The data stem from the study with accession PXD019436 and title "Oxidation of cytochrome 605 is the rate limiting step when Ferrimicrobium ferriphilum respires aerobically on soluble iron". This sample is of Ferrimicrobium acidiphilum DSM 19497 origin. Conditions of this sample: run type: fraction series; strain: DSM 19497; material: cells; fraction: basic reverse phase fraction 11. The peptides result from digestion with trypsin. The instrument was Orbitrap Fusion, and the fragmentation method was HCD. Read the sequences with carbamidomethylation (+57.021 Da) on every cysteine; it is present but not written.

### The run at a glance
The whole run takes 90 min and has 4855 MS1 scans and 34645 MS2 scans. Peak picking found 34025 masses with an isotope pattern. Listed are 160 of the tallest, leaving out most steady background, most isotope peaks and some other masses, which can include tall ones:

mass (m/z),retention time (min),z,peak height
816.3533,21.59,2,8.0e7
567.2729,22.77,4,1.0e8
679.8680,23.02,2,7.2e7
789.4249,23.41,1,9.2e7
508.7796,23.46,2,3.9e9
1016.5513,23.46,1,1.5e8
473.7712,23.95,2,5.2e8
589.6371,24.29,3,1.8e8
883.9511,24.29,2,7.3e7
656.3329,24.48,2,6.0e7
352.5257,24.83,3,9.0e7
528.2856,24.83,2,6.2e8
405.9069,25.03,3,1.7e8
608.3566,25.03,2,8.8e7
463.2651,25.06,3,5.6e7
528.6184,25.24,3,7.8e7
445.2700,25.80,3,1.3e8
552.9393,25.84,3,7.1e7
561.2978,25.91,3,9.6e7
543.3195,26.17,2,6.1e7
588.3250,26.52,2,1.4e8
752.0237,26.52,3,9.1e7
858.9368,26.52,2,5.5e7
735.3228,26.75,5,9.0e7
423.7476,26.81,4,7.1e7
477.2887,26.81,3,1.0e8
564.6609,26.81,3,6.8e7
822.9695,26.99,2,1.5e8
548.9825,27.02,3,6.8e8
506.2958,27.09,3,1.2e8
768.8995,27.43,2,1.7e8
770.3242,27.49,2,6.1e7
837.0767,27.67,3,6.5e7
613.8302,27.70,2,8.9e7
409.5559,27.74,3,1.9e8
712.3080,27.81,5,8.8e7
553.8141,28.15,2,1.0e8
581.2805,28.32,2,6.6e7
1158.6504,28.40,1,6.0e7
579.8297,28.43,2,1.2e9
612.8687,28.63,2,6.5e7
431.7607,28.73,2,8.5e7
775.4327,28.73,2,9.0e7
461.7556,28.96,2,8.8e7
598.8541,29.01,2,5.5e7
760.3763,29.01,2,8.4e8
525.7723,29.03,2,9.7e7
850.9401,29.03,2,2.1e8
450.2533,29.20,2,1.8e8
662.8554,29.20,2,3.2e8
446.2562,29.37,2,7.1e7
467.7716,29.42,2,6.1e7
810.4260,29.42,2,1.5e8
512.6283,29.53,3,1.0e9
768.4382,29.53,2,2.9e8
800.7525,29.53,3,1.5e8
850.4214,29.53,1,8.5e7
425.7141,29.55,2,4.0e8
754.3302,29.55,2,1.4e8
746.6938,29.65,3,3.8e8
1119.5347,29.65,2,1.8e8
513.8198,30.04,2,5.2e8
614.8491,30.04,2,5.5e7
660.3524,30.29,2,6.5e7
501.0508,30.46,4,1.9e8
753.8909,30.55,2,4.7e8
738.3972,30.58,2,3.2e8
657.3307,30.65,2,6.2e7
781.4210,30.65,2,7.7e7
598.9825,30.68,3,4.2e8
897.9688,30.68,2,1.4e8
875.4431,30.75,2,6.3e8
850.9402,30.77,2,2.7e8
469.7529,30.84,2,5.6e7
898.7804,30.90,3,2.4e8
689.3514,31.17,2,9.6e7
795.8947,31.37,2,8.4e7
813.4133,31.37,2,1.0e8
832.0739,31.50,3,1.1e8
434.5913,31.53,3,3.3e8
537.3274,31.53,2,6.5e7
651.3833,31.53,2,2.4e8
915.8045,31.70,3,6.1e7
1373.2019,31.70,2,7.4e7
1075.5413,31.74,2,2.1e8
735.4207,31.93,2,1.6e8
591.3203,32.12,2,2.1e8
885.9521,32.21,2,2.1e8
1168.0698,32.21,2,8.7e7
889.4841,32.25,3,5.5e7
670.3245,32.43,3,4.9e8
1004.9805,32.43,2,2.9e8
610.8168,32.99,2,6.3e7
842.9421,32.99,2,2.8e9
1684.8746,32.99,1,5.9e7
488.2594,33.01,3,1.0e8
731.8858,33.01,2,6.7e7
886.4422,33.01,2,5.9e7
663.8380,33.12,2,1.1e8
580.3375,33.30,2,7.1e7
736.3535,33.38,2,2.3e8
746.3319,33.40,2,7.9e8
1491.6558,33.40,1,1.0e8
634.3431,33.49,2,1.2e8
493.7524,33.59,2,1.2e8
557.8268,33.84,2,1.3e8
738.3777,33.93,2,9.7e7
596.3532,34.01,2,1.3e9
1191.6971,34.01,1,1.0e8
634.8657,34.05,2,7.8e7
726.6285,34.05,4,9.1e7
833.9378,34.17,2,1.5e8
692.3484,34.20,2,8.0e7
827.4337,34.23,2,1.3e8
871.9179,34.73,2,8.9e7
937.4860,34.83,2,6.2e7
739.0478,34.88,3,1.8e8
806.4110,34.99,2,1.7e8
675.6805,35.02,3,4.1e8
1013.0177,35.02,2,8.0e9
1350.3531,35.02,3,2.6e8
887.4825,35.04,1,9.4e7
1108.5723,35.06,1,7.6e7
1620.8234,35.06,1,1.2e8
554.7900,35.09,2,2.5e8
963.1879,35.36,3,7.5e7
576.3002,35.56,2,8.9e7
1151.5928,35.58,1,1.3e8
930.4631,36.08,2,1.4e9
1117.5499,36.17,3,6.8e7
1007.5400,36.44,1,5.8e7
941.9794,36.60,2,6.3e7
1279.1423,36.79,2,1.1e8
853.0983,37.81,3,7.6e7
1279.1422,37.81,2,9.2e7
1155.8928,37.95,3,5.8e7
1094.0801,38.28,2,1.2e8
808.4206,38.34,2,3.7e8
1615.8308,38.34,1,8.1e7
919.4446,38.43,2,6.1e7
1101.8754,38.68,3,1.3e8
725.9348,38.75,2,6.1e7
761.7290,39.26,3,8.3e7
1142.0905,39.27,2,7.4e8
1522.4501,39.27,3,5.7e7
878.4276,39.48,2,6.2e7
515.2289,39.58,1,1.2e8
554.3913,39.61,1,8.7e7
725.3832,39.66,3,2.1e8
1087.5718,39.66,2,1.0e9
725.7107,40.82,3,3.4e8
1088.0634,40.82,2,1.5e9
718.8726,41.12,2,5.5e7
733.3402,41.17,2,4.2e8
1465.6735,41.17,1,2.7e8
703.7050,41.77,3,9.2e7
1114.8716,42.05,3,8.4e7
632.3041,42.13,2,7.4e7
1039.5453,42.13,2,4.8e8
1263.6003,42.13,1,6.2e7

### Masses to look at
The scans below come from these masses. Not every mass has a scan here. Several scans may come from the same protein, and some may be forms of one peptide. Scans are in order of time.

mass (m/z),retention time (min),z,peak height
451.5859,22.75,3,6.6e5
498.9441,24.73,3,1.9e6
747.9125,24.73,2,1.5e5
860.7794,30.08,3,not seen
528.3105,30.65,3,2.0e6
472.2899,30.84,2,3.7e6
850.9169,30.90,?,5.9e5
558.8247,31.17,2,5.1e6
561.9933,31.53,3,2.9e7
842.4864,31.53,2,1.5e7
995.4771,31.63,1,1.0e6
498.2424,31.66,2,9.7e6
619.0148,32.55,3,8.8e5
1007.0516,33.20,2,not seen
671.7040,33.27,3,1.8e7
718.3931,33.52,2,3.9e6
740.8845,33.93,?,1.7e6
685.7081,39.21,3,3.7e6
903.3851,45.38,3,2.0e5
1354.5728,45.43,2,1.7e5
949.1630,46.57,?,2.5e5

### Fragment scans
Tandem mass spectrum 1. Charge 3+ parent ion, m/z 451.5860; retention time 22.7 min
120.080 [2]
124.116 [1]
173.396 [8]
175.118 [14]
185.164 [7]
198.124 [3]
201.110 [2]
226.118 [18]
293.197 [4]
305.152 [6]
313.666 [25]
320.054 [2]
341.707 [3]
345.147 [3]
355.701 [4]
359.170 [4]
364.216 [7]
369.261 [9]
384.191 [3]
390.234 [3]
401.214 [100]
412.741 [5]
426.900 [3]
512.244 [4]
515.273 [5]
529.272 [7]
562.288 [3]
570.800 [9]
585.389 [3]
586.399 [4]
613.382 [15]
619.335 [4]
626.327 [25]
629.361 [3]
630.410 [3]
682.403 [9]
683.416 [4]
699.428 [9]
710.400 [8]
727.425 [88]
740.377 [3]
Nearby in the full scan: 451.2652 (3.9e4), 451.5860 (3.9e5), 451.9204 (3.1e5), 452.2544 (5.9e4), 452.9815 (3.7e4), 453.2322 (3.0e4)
What each peak is: 120.08 (Imm-F); 175.12 (y1); 185.16 (a2); 198.12 (internal PQ-CO); 201.11 (y3++); 226.12 (internal PQ); 305.15 (y5-NH3++); 313.67 (y5++); 355.70 (b6-NH3++); 359.17 (internal PFN); 364.22 (b6++); 369.26 (b3); 384.19 (y3-NH3); 401.21 (y3); 412.74 (b7++); 512.24 (y4-NH3); 515.27 (internal RPFN); 529.27 (y4); 562.29 (y9-NH3++); 570.80 (y9++); 585.39 (a5); 613.38 (b5); 626.33 (y5); 699.43 (a6); 710.40 (b6-NH3); 727.43 (b6)
Shortlist:
* VLRPFNPQPER | 99%
Source protein: Cell division protein SepF (sepF, A0A0D8FWK0)

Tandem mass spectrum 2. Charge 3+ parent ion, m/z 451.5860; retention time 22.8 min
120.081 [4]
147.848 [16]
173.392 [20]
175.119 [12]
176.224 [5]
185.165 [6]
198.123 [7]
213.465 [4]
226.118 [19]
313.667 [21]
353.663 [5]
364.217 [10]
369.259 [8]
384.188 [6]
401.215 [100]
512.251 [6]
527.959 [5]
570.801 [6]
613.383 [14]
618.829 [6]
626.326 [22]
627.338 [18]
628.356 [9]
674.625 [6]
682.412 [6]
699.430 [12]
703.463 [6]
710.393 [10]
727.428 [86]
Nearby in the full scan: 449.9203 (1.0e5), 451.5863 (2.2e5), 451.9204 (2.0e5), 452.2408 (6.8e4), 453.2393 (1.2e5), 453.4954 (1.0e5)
The same precursor as scan 1 and at about the same time. The peaks in common include scan 1's b5, b6, b6++, y1, y3, y5, y5++ and y9++.
What each peak is: 120.08 (Imm-F); 175.12 (y1); 185.17 (a2); 198.12 (internal PQ-CO); 226.12 (internal PQ); 313.67 (y5++); 364.22 (b6++); 369.26 (b3); 384.19 (y3-NH3); 401.22 (y3); 512.25 (y4-NH3); 570.80 (y9++); 613.38 (b5); 618.83 (y10-NH3++); 626.33 (y5); 627.34 (y10++); 699.43 (a6); 710.39 (b6-NH3); 727.43 (b6)
Shortlist:
* VLRPFNPQPER | 99%
Source protein: Cell division protein SepF (sepF, A0A0D8FWK0)

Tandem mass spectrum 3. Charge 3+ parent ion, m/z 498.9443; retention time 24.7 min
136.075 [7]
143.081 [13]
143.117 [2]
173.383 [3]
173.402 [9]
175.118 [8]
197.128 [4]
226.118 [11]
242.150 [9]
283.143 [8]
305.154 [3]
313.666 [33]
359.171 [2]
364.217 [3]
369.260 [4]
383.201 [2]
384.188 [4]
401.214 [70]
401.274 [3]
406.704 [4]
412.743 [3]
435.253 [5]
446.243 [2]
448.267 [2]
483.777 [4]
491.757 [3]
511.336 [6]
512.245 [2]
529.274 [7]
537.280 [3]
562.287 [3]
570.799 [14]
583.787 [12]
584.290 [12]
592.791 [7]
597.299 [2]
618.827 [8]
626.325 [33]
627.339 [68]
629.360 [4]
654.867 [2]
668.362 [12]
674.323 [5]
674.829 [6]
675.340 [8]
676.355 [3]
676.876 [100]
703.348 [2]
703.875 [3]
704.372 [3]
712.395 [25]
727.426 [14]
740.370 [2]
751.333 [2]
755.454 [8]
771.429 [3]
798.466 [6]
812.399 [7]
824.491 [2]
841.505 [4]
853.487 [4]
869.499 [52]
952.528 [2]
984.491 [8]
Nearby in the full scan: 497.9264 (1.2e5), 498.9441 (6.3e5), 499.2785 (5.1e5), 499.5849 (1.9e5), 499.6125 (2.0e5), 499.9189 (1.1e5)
Compared with scan 1, this peptide measures about 142.07 Da heavier. Recurring here: scan 1's y1, y3, y4, y5, y5++ and y9++. Moved by the same mass, divided by the ion's charge: scan 1's b3 to 511.34 (b5 here), b5 to 755.45 (b7 here), b6 to 869.50 (b8 here), b6++ to 435.25 (b8++ here), b7++ to 483.78 (b9++ here).
What each peak is: 143.08 (b2); 175.12 (y1); 226.12 (internal PQ); 242.15 (b3); 305.15 (y5-NH3++); 313.67 (y5++); 359.17 (internal PFN); 369.26 (internal VLR); 383.20 (y3-H2O); 384.19 (y3-NH3); 401.21 (y3); 435.25 (b8++); 483.78 (b9++); 511.34 (b5); 512.25 (y4-NH3); 529.27 (y4); 562.29 (y9-NH3++); 570.80 (y9++); 618.83 (y10-NH3++); 626.33 (y5); 627.34 (y10++); 668.36 (y11-NH3++); 676.88 (y11++); 703.88 (y12-NH3++); 704.37 (y12-NH3++ isotope); 712.40 (y12++); 740.37 (y6); 755.45 (b7); 841.51 (a8); 869.50 (b8); 984.49 (y8)
Shortlist:
* AAVLRPFNPQPER | 99%
Source protein: Cell division protein SepF (sepF, A0A0D8FWK0)

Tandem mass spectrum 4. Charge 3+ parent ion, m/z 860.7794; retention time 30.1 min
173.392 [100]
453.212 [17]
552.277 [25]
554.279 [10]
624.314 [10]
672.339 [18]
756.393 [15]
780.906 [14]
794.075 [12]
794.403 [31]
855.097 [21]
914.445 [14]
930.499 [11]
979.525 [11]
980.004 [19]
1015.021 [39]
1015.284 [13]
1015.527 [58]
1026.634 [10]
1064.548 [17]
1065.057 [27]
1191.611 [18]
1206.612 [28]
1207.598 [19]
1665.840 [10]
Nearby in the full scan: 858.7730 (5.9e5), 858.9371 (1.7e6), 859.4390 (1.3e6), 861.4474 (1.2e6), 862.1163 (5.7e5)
What each peak is: 453.21 (b4); 552.28 (b5); 554.28 (b10-NH3++); 672.34 (y12++); 794.08 (y21+++); 794.40 (y7); 855.10 (parent-NH3+++); 914.45 (y16-NH3++); 979.53 (y17++); 1015.02 (y18++); 1015.53 (y18++ isotope); 1064.55 (y19++); 1065.06 (y19++ isotope); 1206.61 (y11)
Shortlist:
* TVDHVAIQPYLHGQINAVQAYDK | 90%
Source protein: Flagellar biosynthetic protein FliP (fliP, A0A0D8FTI7)

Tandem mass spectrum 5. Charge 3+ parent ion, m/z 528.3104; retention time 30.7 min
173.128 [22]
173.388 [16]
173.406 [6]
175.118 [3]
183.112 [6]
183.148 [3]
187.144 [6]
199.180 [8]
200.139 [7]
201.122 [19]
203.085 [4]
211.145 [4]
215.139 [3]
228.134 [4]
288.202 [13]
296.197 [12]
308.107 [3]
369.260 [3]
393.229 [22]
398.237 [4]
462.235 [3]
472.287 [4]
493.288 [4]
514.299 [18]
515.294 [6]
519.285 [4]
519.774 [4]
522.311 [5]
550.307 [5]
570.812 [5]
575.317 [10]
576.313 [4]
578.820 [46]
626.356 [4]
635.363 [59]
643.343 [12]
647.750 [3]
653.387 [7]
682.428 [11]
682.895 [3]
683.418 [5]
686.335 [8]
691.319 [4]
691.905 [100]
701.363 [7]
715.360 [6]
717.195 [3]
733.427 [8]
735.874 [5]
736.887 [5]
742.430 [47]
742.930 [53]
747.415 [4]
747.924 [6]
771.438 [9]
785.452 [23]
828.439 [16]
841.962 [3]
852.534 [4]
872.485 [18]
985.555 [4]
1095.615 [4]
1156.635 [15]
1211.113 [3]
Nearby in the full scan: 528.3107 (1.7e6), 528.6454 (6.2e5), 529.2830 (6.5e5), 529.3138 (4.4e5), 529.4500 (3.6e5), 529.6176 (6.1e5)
What each peak is: 173.13 (a2); 175.12 (y1); 183.11 (b2-H2O); 187.14 (internal TL-CO); 200.14 (internal NL-CO); 201.12 (b2); 215.14 (internal TL); 228.13 (internal NL); 288.20 (y2); 296.20 (b3-H2O); 493.29 (y8++); 514.30 (y4); 522.31 (parent-H2O+++); 550.31 (y9++); 578.82 (y10++); 626.36 (y11-H2O++); 635.36 (y11++); 643.34 (y5); 682.90 (y12-H2O++); 691.91 (y12++); 733.43 (y13-H2O++); 742.43 (y13++); 742.93 (y13++ isotope); 771.44 (y6); 872.49 (y7); 1156.64 (y10)
Shortlist:
* VTLIGNLTKEPELR | 99%
Source protein: Single-stranded DNA-binding protein (ssb, A0A0D8FW67)

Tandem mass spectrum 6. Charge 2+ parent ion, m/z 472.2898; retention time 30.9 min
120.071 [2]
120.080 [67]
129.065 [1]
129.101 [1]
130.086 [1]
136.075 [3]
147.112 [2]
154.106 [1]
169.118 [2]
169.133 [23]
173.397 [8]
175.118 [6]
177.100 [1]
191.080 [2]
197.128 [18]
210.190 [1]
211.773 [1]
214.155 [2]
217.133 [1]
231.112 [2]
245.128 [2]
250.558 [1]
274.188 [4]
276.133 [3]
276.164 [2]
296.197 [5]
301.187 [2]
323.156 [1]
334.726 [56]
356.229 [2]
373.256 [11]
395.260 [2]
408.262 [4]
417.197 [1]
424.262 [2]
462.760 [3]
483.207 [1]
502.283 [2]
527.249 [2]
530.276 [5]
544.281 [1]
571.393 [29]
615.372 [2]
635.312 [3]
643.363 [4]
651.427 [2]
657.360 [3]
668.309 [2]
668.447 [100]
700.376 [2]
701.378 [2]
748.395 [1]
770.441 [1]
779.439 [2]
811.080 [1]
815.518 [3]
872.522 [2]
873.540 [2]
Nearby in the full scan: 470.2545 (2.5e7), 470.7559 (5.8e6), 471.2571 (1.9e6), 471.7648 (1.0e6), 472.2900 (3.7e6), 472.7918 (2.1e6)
What each peak is: 120.08 (Imm-F); 129.07 (b2); 169.13 (internal PV-CO); 175.12 (y1); 197.13 (internal PV); 217.13 (internal FP-CO); 245.13 (internal FP); 274.19 (y2); 276.13 (b3); 296.20 (internal PVV); 334.73 (y6++); 356.23 (y3-NH3); 373.26 (y3); 408.26 (y7++); 571.39 (y5); 651.43 (y6-NH3); 668.45 (y6); 815.52 (y7); 872.52 (y8)
Shortlist:
* AGFPVVVVR | 99%
Source protein: 3-phenylpropionate/cinnamic acid dioxygenase ferredoxin subunit (hcaC, A0A0D8FYA2)

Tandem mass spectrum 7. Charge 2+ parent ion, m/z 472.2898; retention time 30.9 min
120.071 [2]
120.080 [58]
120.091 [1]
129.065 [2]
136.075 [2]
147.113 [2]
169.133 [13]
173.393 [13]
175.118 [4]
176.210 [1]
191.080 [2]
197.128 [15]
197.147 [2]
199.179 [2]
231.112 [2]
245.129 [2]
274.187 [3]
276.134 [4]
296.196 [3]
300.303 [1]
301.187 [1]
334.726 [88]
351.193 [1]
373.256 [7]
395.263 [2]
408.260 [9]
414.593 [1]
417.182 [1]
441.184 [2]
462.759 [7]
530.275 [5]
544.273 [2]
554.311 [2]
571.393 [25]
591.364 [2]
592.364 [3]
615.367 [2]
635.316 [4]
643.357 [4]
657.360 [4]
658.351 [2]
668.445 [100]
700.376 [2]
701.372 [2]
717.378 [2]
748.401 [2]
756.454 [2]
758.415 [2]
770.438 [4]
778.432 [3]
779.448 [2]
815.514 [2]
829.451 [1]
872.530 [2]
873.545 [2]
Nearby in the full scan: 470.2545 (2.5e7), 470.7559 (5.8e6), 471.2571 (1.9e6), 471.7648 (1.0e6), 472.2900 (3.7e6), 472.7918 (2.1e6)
The same precursor as scan 6 and at about the same time. Recurring here: scan 6's y2, y3, y5, y6, y6++, y7, y7++ and y8.
What each peak is: 120.08 (Imm-F); 129.07 (b2); 169.13 (internal PV-CO); 175.12 (y1); 197.13 (internal PV); 245.13 (internal FP); 274.19 (y2); 276.13 (b3); 296.20 (internal PVV); 334.73 (y6++); 373.26 (y3); 395.26 (internal PVVV); 408.26 (y7++); 571.39 (y5); 668.45 (y6); 815.51 (y7); 872.53 (y8)
Shortlist:
* AGFPVVVVR | 99%
Source protein: 3-phenylpropionate/cinnamic acid dioxygenase ferredoxin subunit (hcaC, A0A0D8FYA2)

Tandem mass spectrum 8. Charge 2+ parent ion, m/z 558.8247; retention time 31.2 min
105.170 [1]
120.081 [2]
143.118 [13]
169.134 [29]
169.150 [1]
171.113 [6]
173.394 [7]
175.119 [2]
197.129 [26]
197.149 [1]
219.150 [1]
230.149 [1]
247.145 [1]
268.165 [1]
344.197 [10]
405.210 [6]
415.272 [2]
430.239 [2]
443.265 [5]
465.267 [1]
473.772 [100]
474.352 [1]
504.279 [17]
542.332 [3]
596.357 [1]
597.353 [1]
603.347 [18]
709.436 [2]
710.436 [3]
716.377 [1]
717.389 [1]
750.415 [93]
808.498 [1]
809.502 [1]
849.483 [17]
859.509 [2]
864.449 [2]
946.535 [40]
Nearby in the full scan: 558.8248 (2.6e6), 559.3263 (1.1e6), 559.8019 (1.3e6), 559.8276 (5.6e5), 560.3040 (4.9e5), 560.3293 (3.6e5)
What each peak is: 120.08 (Imm-F); 143.12 (a2); 169.13 (internal VP-CO); 171.11 (b2); 175.12 (y1); 197.13 (internal VP); 219.15 (internal VF-CO); 247.15 (internal VF); 268.17 (b3); 344.20 (internal PVF); 405.21 (y3); 443.27 (internal VPVF); 473.77 (y8++); 504.28 (y4); 542.33 (internal PVFVV); 603.35 (y5); 750.42 (y6); 849.48 (y7); 946.54 (y8)
Shortlist:
* AVPVFVVTER | 99%
Source protein: 3-phenylpropionate/cinnamic acid dioxygenase ferredoxin subunit (hcaC, A0A0D8FYA2)

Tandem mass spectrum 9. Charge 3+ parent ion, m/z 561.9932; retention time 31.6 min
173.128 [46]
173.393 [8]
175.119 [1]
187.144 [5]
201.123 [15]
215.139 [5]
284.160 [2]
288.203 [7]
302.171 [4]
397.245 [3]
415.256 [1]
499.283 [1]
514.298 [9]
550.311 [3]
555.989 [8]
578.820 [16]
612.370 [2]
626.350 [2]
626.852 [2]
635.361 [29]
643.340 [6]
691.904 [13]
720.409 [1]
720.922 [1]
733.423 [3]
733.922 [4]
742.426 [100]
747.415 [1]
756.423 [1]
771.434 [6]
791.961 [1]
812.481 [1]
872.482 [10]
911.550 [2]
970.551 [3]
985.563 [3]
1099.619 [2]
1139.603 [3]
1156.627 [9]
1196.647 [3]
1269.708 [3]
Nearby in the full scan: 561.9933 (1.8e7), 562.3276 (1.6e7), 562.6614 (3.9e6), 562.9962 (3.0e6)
Against scan 5, the neutral mass is about 101.05 Da heavier. Shared peaks include that scan's y6, y7, y9++, y10, y10++, y11++, y12++ and y13++. Moved by the same mass: that scan's b2 to 302.17 (b3 here).
What each peak is: 173.13 (a2); 175.12 (y1); 187.14 (internal TL-CO); 201.12 (b2); 215.14 (internal TL); 284.16 (b3-H2O); 288.20 (y2); 302.17 (b3); 397.25 (b4-H2O); 415.26 (b4); 514.30 (y4); 550.31 (y9++); 555.99 (parent-H2O+++); 578.82 (y10++); 626.35 (y11-H2O++); 626.85 (y11-NH3++); 635.36 (y11++); 643.34 (y5); 691.90 (y12++); 733.42 (y13-H2O++); 733.92 (y13-H2O++ isotope); 742.43 (y13++); 771.43 (y6); 791.96 (y14++); 812.48 (b8); 872.48 (y7); 985.56 (y8); 1099.62 (y9); 1139.60 (y10-NH3); 1156.63 (y10); 1269.71 (y11)
Shortlist:
* TVTLIGNLTKEPELR | 99%
Source protein: Single-stranded DNA-binding protein (ssb, A0A0D8FW67)

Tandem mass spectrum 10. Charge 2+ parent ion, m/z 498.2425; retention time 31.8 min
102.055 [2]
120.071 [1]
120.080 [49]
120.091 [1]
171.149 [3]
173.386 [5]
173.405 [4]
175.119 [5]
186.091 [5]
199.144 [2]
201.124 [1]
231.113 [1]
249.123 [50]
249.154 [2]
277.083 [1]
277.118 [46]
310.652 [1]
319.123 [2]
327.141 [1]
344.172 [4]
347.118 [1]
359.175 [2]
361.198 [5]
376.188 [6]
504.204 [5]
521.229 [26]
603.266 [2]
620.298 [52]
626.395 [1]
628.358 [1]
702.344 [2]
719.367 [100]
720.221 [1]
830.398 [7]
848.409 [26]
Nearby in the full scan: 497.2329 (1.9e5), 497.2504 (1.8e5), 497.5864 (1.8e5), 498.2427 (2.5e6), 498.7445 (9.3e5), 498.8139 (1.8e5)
What each peak is: 102.06 (Imm-E); 120.08 (Imm-F); 171.15 (internal VV-CO); 175.12 (y1); 199.14 (internal VV); 249.12 (a2); 277.12 (b2); 310.65 (y4++); 319.12 (internal CW-CO); 344.17 (y2-NH3); 347.12 (internal CW); 359.18 (internal VVC); 361.20 (y2); 376.19 (b3); 504.20 (y3-NH3); 521.23 (y3); 603.27 (y4-NH3); 620.30 (y4); 702.34 (y5-NH3); 719.37 (y5); 830.40 (y6-H2O); 848.41 (y6)
Shortlist:
* FEVVCWR | 99%
Source protein: Single-stranded DNA-binding protein (ssb, A0A0D8FW67)

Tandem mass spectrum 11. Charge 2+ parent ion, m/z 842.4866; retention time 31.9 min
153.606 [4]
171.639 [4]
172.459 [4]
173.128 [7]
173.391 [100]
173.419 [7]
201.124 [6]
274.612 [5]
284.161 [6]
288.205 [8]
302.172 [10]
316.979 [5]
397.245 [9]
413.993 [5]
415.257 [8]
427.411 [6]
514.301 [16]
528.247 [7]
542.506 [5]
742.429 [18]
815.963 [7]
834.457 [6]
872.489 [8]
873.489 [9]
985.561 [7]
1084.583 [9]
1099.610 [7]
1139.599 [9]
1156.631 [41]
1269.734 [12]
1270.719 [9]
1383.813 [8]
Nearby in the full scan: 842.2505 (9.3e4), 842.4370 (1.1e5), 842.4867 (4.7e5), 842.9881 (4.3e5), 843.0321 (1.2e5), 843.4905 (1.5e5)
Same neutral mass as scan 9, at another charge and at about the same time. The peaks in common include scan 9's y2, y4, y7, y8, y9, y10, y11 and y13++.
What each peak is: 173.13 (a2); 201.12 (b2); 284.16 (b3-H2O); 288.21 (y2); 302.17 (b3); 397.25 (b4-H2O); 415.26 (b4); 514.30 (y4); 742.43 (y13++); 872.49 (y7); 985.56 (y8); 1099.61 (y9); 1139.60 (y10-NH3); 1156.63 (y10); 1269.73 (y11)
Shortlist:
* TVTLIGNLTKEPELR | 99%
Source protein: Single-stranded DNA-binding protein (ssb, A0A0D8FW67)

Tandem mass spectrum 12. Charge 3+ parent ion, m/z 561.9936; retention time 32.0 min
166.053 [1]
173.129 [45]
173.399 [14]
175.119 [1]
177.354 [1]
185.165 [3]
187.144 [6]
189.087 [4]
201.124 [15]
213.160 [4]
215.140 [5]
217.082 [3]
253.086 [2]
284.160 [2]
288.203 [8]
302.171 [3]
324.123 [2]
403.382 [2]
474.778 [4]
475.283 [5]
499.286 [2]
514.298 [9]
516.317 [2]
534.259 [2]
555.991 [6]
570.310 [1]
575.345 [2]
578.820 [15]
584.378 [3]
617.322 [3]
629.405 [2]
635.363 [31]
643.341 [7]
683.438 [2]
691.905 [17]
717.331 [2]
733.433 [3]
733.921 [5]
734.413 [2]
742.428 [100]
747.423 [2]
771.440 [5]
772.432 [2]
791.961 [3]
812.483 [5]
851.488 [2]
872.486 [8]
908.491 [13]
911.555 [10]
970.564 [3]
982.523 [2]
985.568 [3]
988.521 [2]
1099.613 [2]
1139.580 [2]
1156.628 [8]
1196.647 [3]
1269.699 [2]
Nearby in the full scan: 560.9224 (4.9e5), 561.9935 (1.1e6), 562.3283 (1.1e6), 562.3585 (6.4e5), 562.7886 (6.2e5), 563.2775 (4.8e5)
Same neutral mass as scan 11, at another charge and at about the same time. Shared peaks include that scan's b3, y2, y4, y7, y8, y9, y10 and y13++.
What each peak is: 173.13 (a2); 175.12 (y1); 187.14 (internal TL-CO); 201.12 (b2); 215.14 (internal TL); 284.16 (b3-H2O); 288.20 (y2); 302.17 (b3); 514.30 (y4); 555.99 (parent-H2O+++); 570.31 (y10-NH3++); 578.82 (y10++); 635.36 (y11++); 643.34 (y5); 691.91 (y12++); 733.92 (y13-NH3++); 742.43 (y13++); 771.44 (y6); 791.96 (y14++); 812.48 (b8); 872.49 (y7); 985.57 (y8); 1099.61 (y9); 1156.63 (y10)
Shortlist:
* TVTLIGNLTKEPELR | 99%
Source protein: Single-stranded DNA-binding protein (ssb, A0A0D8FW67)

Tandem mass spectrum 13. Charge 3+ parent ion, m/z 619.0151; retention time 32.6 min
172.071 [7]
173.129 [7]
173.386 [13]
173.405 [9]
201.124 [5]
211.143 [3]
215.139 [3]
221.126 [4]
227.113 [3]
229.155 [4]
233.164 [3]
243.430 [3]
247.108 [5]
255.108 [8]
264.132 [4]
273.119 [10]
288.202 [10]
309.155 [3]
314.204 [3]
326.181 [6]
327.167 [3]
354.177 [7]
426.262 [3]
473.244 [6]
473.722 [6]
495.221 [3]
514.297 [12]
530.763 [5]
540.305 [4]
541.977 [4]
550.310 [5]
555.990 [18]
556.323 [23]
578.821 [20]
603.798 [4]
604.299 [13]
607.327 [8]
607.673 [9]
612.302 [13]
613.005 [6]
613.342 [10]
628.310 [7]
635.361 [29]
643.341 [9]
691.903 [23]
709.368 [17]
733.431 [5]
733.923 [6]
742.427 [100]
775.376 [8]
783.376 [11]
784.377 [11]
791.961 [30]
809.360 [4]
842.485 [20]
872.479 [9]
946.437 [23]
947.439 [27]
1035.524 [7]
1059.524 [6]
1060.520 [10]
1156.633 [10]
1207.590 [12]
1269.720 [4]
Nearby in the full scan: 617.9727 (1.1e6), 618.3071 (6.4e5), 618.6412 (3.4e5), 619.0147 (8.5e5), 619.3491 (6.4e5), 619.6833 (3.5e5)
Compared with scan 12, the neutral mass is about 171.06 Da heavier. The peaks in common include scan 12's y5, y7, y10, y10++, y11++, y12++, y13++ and y14++.
What each peak is: 172.07 (b2); 173.13 (internal TV-CO); 201.12 (internal TV); 215.14 (internal TL); 255.11 (b3-H2O); 273.12 (b3); 288.20 (y2); 354.18 (b4-H2O); 514.30 (y4); 550.31 (y9++); 578.82 (y10++); 613.01 (parent-H2O+++); 613.34 (parent-NH3+++); 635.36 (y11++); 643.34 (y5); 691.90 (y12++); 733.43 (y13-H2O++); 733.92 (y13-NH3++); 742.43 (y13++); 791.96 (y14++); 842.49 (y15++); 872.48 (y7); 1156.63 (y10); 1269.72 (y11)
Shortlist:
* GNTVTLIGNLTKEPELR | 99%
Source protein: Single-stranded DNA-binding protein (ssb, A0A0D8FW67)

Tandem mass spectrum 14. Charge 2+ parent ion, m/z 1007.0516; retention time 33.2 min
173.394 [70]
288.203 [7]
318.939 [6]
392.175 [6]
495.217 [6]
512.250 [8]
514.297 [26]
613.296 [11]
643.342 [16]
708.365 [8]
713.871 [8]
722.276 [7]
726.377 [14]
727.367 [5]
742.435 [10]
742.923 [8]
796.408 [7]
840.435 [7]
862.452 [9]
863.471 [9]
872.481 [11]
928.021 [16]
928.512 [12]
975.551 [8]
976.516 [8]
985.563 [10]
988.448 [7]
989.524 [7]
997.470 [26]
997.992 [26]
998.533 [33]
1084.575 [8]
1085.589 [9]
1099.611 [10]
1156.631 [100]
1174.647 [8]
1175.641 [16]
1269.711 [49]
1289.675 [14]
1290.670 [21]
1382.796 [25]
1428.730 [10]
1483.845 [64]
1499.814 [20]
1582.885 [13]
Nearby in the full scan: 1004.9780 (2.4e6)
Compared with scan 13, this peptide measures about 158.07 Da heavier. Recurring here: scan 13's y2, y4, y5, y7, y10, y11 and y13++.
What each peak is: 288.20 (y2); 512.25 (b6-H2O); 514.30 (y4); 613.30 (b7-H2O); 643.34 (y5); 726.38 (b8-H2O); 727.37 (b8-NH3); 742.44 (y13++); 840.44 (b9-NH3); 872.48 (y7); 928.02 (y17++); 985.56 (y8); 998.53 (parent-NH3++); 1099.61 (y9); 1156.63 (y10); 1269.71 (y11); 1382.80 (y12); 1483.85 (y13); 1499.81 (b15)
Shortlist:
* SAGNTVTLIGNLTKEPELR | 99%
Source protein: Single-stranded DNA-binding protein (ssb, A0A0D8FW67)

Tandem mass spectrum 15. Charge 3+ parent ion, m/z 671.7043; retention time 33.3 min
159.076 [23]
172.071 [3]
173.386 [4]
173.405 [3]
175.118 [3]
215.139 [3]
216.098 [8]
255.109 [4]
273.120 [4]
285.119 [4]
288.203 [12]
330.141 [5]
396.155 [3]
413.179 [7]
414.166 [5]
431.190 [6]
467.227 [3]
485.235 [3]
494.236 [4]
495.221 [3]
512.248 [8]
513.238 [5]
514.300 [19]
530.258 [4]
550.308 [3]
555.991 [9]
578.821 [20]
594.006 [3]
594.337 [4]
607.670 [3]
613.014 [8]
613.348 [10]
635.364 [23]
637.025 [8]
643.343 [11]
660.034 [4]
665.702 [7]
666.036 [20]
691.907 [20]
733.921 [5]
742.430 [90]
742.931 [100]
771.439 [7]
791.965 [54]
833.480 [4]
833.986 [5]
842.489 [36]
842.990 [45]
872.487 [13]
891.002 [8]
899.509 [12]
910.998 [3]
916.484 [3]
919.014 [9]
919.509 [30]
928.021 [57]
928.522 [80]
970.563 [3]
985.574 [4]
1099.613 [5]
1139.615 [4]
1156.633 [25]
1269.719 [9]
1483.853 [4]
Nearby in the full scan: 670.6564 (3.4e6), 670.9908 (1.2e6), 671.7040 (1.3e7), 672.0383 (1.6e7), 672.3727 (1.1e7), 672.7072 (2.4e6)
The same neutral mass as scan 14, in a different charge state and at about the same time. Recurring here: scan 14's y7, y8, y9, y10, y11, y13, y13++ and y17++.
What each peak is: 159.08 (b2); 172.07 (internal GN); 175.12 (y1); 215.14 (internal TL); 216.10 (b3); 255.11 (internal GNT-H2O); 273.12 (internal GNT); 288.20 (y2); 330.14 (b4); 413.18 (b5-H2O); 414.17 (b5-NH3); 431.19 (b5); 512.25 (b6-H2O); 514.30 (y4); 530.26 (b6); 550.31 (y9++); 578.82 (y10++); 635.36 (y11++); 643.34 (y5); 665.70 (parent-H2O+++); 666.04 (parent-NH3+++); 691.91 (y12++); 733.92 (y13-NH3++); 742.43 (y13++); 742.93 (y13++ isotope); 771.44 (y6); 791.97 (y14++); 833.48 (y15-H2O++); 833.99 (y15-H2O++ isotope); 842.49 (y15++); 842.99 (y15++ isotope); 872.49 (y7); 891.00 (y16-NH3++); 899.51 (y16++); 911.00 (b18-H2O++); 919.01 (y17-H2O++); 919.51 (y17-NH3++); 928.02 (y17++); 928.52 (y17++ isotope); 985.57 (y8); 1099.61 (y9); 1139.62 (y10-NH3); 1156.63 (y10); 1269.72 (y11); 1483.85 (y13)
Shortlist:
* SAGNTVTLIGNLTKEPELR | 99%
Source protein: Single-stranded DNA-binding protein (ssb, A0A0D8FW67)

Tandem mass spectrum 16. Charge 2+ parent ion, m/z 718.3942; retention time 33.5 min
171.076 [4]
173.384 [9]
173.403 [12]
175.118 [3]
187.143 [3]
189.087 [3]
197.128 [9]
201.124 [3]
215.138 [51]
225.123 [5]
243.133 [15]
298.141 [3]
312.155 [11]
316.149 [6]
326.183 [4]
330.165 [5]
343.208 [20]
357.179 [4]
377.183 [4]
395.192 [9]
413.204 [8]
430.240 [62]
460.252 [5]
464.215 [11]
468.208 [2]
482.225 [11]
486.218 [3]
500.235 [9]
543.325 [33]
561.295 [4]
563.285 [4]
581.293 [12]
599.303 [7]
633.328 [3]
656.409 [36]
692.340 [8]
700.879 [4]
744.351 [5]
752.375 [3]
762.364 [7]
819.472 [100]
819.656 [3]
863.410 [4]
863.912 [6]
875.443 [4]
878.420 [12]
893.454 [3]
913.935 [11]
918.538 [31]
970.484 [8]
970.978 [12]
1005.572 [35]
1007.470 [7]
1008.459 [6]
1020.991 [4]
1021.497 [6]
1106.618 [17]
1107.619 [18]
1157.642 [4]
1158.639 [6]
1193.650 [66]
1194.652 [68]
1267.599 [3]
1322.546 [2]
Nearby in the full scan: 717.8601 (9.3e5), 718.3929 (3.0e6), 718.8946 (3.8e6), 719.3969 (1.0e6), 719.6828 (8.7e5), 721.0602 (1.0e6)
What each peak is: 171.08 (internal ST-H2O); 175.12 (y1); 189.09 (internal ST); 201.12 (internal IS); 215.14 (a2); 225.12 (b2-H2O); 243.13 (b2); 312.16 (b3-H2O); 326.18 (y3-NH3); 330.17 (b3); 343.21 (y3); 413.20 (b4-H2O); 430.24 (y4); 500.24 (b5-H2O); 543.33 (y5); 599.30 (b6-H2O); 656.41 (y6); 762.36 (b7-H2O); 819.47 (y7); 875.44 (b8-H2O); 893.45 (b8); 918.54 (y8); 1005.57 (y9); 1106.62 (y10); 1107.62 (y10 isotope); 1193.65 (y11); 1194.65 (y11 isotope)
Shortlist:
* EISTSVYLLSPAR | 99%
Source protein: Cell division protein SepF (sepF, A0A0D8FWK0)

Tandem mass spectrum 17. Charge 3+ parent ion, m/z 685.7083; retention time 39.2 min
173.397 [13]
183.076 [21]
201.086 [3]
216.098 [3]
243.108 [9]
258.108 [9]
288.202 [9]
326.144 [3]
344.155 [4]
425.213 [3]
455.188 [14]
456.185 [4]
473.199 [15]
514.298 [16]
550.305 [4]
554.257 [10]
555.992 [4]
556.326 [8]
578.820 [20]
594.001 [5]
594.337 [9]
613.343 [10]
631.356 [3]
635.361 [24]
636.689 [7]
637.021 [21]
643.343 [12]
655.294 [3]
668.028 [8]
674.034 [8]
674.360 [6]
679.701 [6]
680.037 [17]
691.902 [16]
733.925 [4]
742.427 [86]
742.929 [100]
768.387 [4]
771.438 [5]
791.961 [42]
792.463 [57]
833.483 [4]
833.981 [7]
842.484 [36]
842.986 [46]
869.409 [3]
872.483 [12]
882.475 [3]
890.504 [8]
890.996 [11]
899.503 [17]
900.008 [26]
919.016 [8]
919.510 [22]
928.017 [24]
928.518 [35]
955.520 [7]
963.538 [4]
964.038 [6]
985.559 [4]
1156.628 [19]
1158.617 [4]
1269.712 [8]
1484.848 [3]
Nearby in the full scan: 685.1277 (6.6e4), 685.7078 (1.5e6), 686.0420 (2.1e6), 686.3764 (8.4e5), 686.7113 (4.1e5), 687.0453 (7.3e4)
Against scan 15, the neutral mass is about 42.01 Da heavier. Shared peaks include that scan's y11, y11++, y12++, y13++, y14++, y15++, y16++ and y17++. Shifted by that mass: that scan's b2 to 201.09, b3 to 258.11, b5 to 473.20.
What each peak is: 183.08 (b2-H2O); 201.09 (b2); 216.10 (internal NT); 243.11 (internal AGN); 258.11 (b3); 288.20 (y2); 344.16 (internal AGNT); 455.19 (b5-H2O); 473.20 (b5); 514.30 (y4); 550.31 (y9++); 554.26 (b6-H2O); 578.82 (y10++); 635.36 (y11++); 643.34 (y5); 679.70 (parent-H2O+++); 680.04 (parent-NH3+++); 691.90 (y12++); 742.43 (y13++); 742.93 (y13++ isotope); 768.39 (b8-H2O); 771.44 (y6); 791.96 (y14++); 792.46 (y14++ isotope); 833.48 (y15-H2O++); 833.98 (y15-H2O++ isotope); 842.48 (y15++); 842.99 (y15++ isotope); 872.48 (y7); 890.50 (y16-H2O++); 891.00 (y16-NH3++); 899.50 (y16++); 900.01 (y16++ isotope); 919.02 (y17-H2O++); 919.51 (y17-NH3++); 928.02 (y17++); 928.52 (y17++ isotope); 963.54 (y18++); 964.04 (y18++ isotope); 985.56 (y8); 1156.63 (y10); 1269.71 (y11)
Shortlist:
* (+42.01)-SAGNTVTLIGNLTKEPELR | 99%
Source protein: Single-stranded DNA-binding protein (ssb, A0A0D8FW67)

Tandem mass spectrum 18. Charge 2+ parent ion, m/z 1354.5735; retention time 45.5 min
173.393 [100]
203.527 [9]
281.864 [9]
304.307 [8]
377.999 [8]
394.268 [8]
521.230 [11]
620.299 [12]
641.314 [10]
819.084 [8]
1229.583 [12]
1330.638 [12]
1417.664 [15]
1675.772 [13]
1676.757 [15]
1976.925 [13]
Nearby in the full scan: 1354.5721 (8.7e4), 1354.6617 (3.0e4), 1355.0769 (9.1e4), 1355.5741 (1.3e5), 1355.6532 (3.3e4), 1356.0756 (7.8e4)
What each peak is: 521.23 (y3); 620.30 (y4); 1229.58 (y9); 1330.64 (y10); 1417.66 (y11); 1675.77 (y13)
Shortlist:
* MN(+0.98)QQTQDWEESTSFFEVVCWR | 50%
* MNQQTQ(+0.98)DWEESTSFFEVVCWR | 15%
* MNQQ(+0.98)TQDWEESTSFFEVVCWR | 10%
* MNQ(+0.98)QTQDWEESTSFFEVVCWR | 10%
Source protein: Single-stranded DNA-binding protein (ssb, A0A0D8FW67)

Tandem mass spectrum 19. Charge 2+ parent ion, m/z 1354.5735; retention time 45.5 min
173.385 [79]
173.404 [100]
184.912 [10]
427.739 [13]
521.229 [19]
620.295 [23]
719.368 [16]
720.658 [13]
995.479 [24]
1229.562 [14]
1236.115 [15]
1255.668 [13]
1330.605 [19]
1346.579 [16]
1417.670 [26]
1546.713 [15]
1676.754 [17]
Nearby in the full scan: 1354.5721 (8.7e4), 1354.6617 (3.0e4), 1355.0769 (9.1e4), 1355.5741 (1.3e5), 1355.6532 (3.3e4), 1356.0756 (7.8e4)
Against scan 10, this peptide measures about 1712.66 Da heavier. Recurring here: that scan's y3, y4 and y5.
What each peak is: 521.23 (y3); 620.30 (y4); 719.37 (y5); 995.48 (y7); 1229.56 (y9); 1330.61 (y10); 1417.67 (y11); 1546.71 (y12)
Shortlist:
* MN(+0.98)QQTQDWEESTSFFEVVCWR | 55%
* MNQQTQ(+0.98)DWEESTSFFEVVCWR | 15%
* MNQQ(+0.98)TQDWEESTSFFEVVCWR | 10%
* MNQ(+0.98)QTQDWEESTSFFEVVCWR | 10%
Source protein: Single-stranded DNA-binding protein (ssb, A0A0D8FW67)

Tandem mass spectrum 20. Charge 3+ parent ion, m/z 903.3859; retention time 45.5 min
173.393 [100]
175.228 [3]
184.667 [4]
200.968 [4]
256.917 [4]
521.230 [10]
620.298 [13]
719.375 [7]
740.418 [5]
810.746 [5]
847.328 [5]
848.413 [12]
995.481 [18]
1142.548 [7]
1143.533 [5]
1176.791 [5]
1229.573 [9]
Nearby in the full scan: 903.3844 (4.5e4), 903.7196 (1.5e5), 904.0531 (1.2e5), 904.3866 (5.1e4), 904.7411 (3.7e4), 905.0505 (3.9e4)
Relative to scan 10, this peptide measures about 1712.67 Da heavier. Shared peaks include scan 10's y3, y4, y5 and y6.
What each peak is: 521.23 (y3); 620.30 (y4); 719.38 (y5); 847.33 (b7); 848.41 (y6); 995.48 (y7); 1142.55 (y8); 1229.57 (y9)
Shortlist:
* MN(+0.98)QQTQDWEESTSFFEVVCWR | 55%
* MNQQ(+0.98)TQDWEESTSFFEVVCWR | 10%
* MNQQTQ(+0.98)DWEESTSFFEVVCWR | 10%
* MNQ(+0.98)QTQDWEESTSFFEVVCWR | 10%
Source protein: Single-stranded DNA-binding protein (ssb, A0A0D8FW67)

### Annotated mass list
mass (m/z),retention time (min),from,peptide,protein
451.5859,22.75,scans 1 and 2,VLRPFNPQPER,sepF
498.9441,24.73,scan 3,AAVLRPFNPQPER,sepF
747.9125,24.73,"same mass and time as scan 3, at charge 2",AAVLRPFNPQPER,sepF
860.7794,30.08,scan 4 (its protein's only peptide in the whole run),TVDHVAIQPYLHGQINAVQAYDK,fliP (rests on one peptide)
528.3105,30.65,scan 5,VTLIGNLTKEPELR,ssb
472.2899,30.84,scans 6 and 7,AGFPVVVVR,hcaC
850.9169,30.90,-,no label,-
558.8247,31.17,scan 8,AVPVFVVTER,hcaC
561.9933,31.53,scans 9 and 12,TVTLIGNLTKEPELR,ssb
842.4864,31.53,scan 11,TVTLIGNLTKEPELR,ssb
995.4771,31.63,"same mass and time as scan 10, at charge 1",FEVVCWR,ssb
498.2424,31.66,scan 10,FEVVCWR,ssb
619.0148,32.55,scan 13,GNTVTLIGNLTKEPELR,ssb
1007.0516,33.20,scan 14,SAGNTVTLIGNLTKEPELR,ssb
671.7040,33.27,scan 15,SAGNTVTLIGNLTKEPELR,ssb
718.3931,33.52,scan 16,EISTSVYLLSPAR,sepF
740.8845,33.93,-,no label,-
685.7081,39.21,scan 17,(+42.01)-SAGNTVTLIGNLTKEPELR,ssb
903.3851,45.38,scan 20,MN(+0.98)QQTQDWEESTSFFEVVCWR (uncertain),ssb
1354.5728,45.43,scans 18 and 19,MN(+0.98)QQTQDWEESTSFFEVVCWR (uncertain),ssb
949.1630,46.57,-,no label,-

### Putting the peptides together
- Scans 1, 2, 3 and 16: 3 peptides of Cell division protein SepF (sepF, A0A0D8FWK0). These scans cover residues 66-78 and 137-149 of its 174 residues.
- Scans 5, 9, 10, 11, 12, 13, 14, 15, 17, 18, 19 and 20: 6 peptides of Single-stranded DNA-binding protein (ssb, A0A0D8FW67). These scans cover residues 2-20 and 40-60 of its 156 residues.
- Scans 6, 7 and 8: 2 peptides of 3-phenylpropionate/cinnamic acid dioxygenase ferredoxin subunit (hcaC, A0A0D8FYA2). These scans cover residues 21-29 and 84-93 of its 119 residues.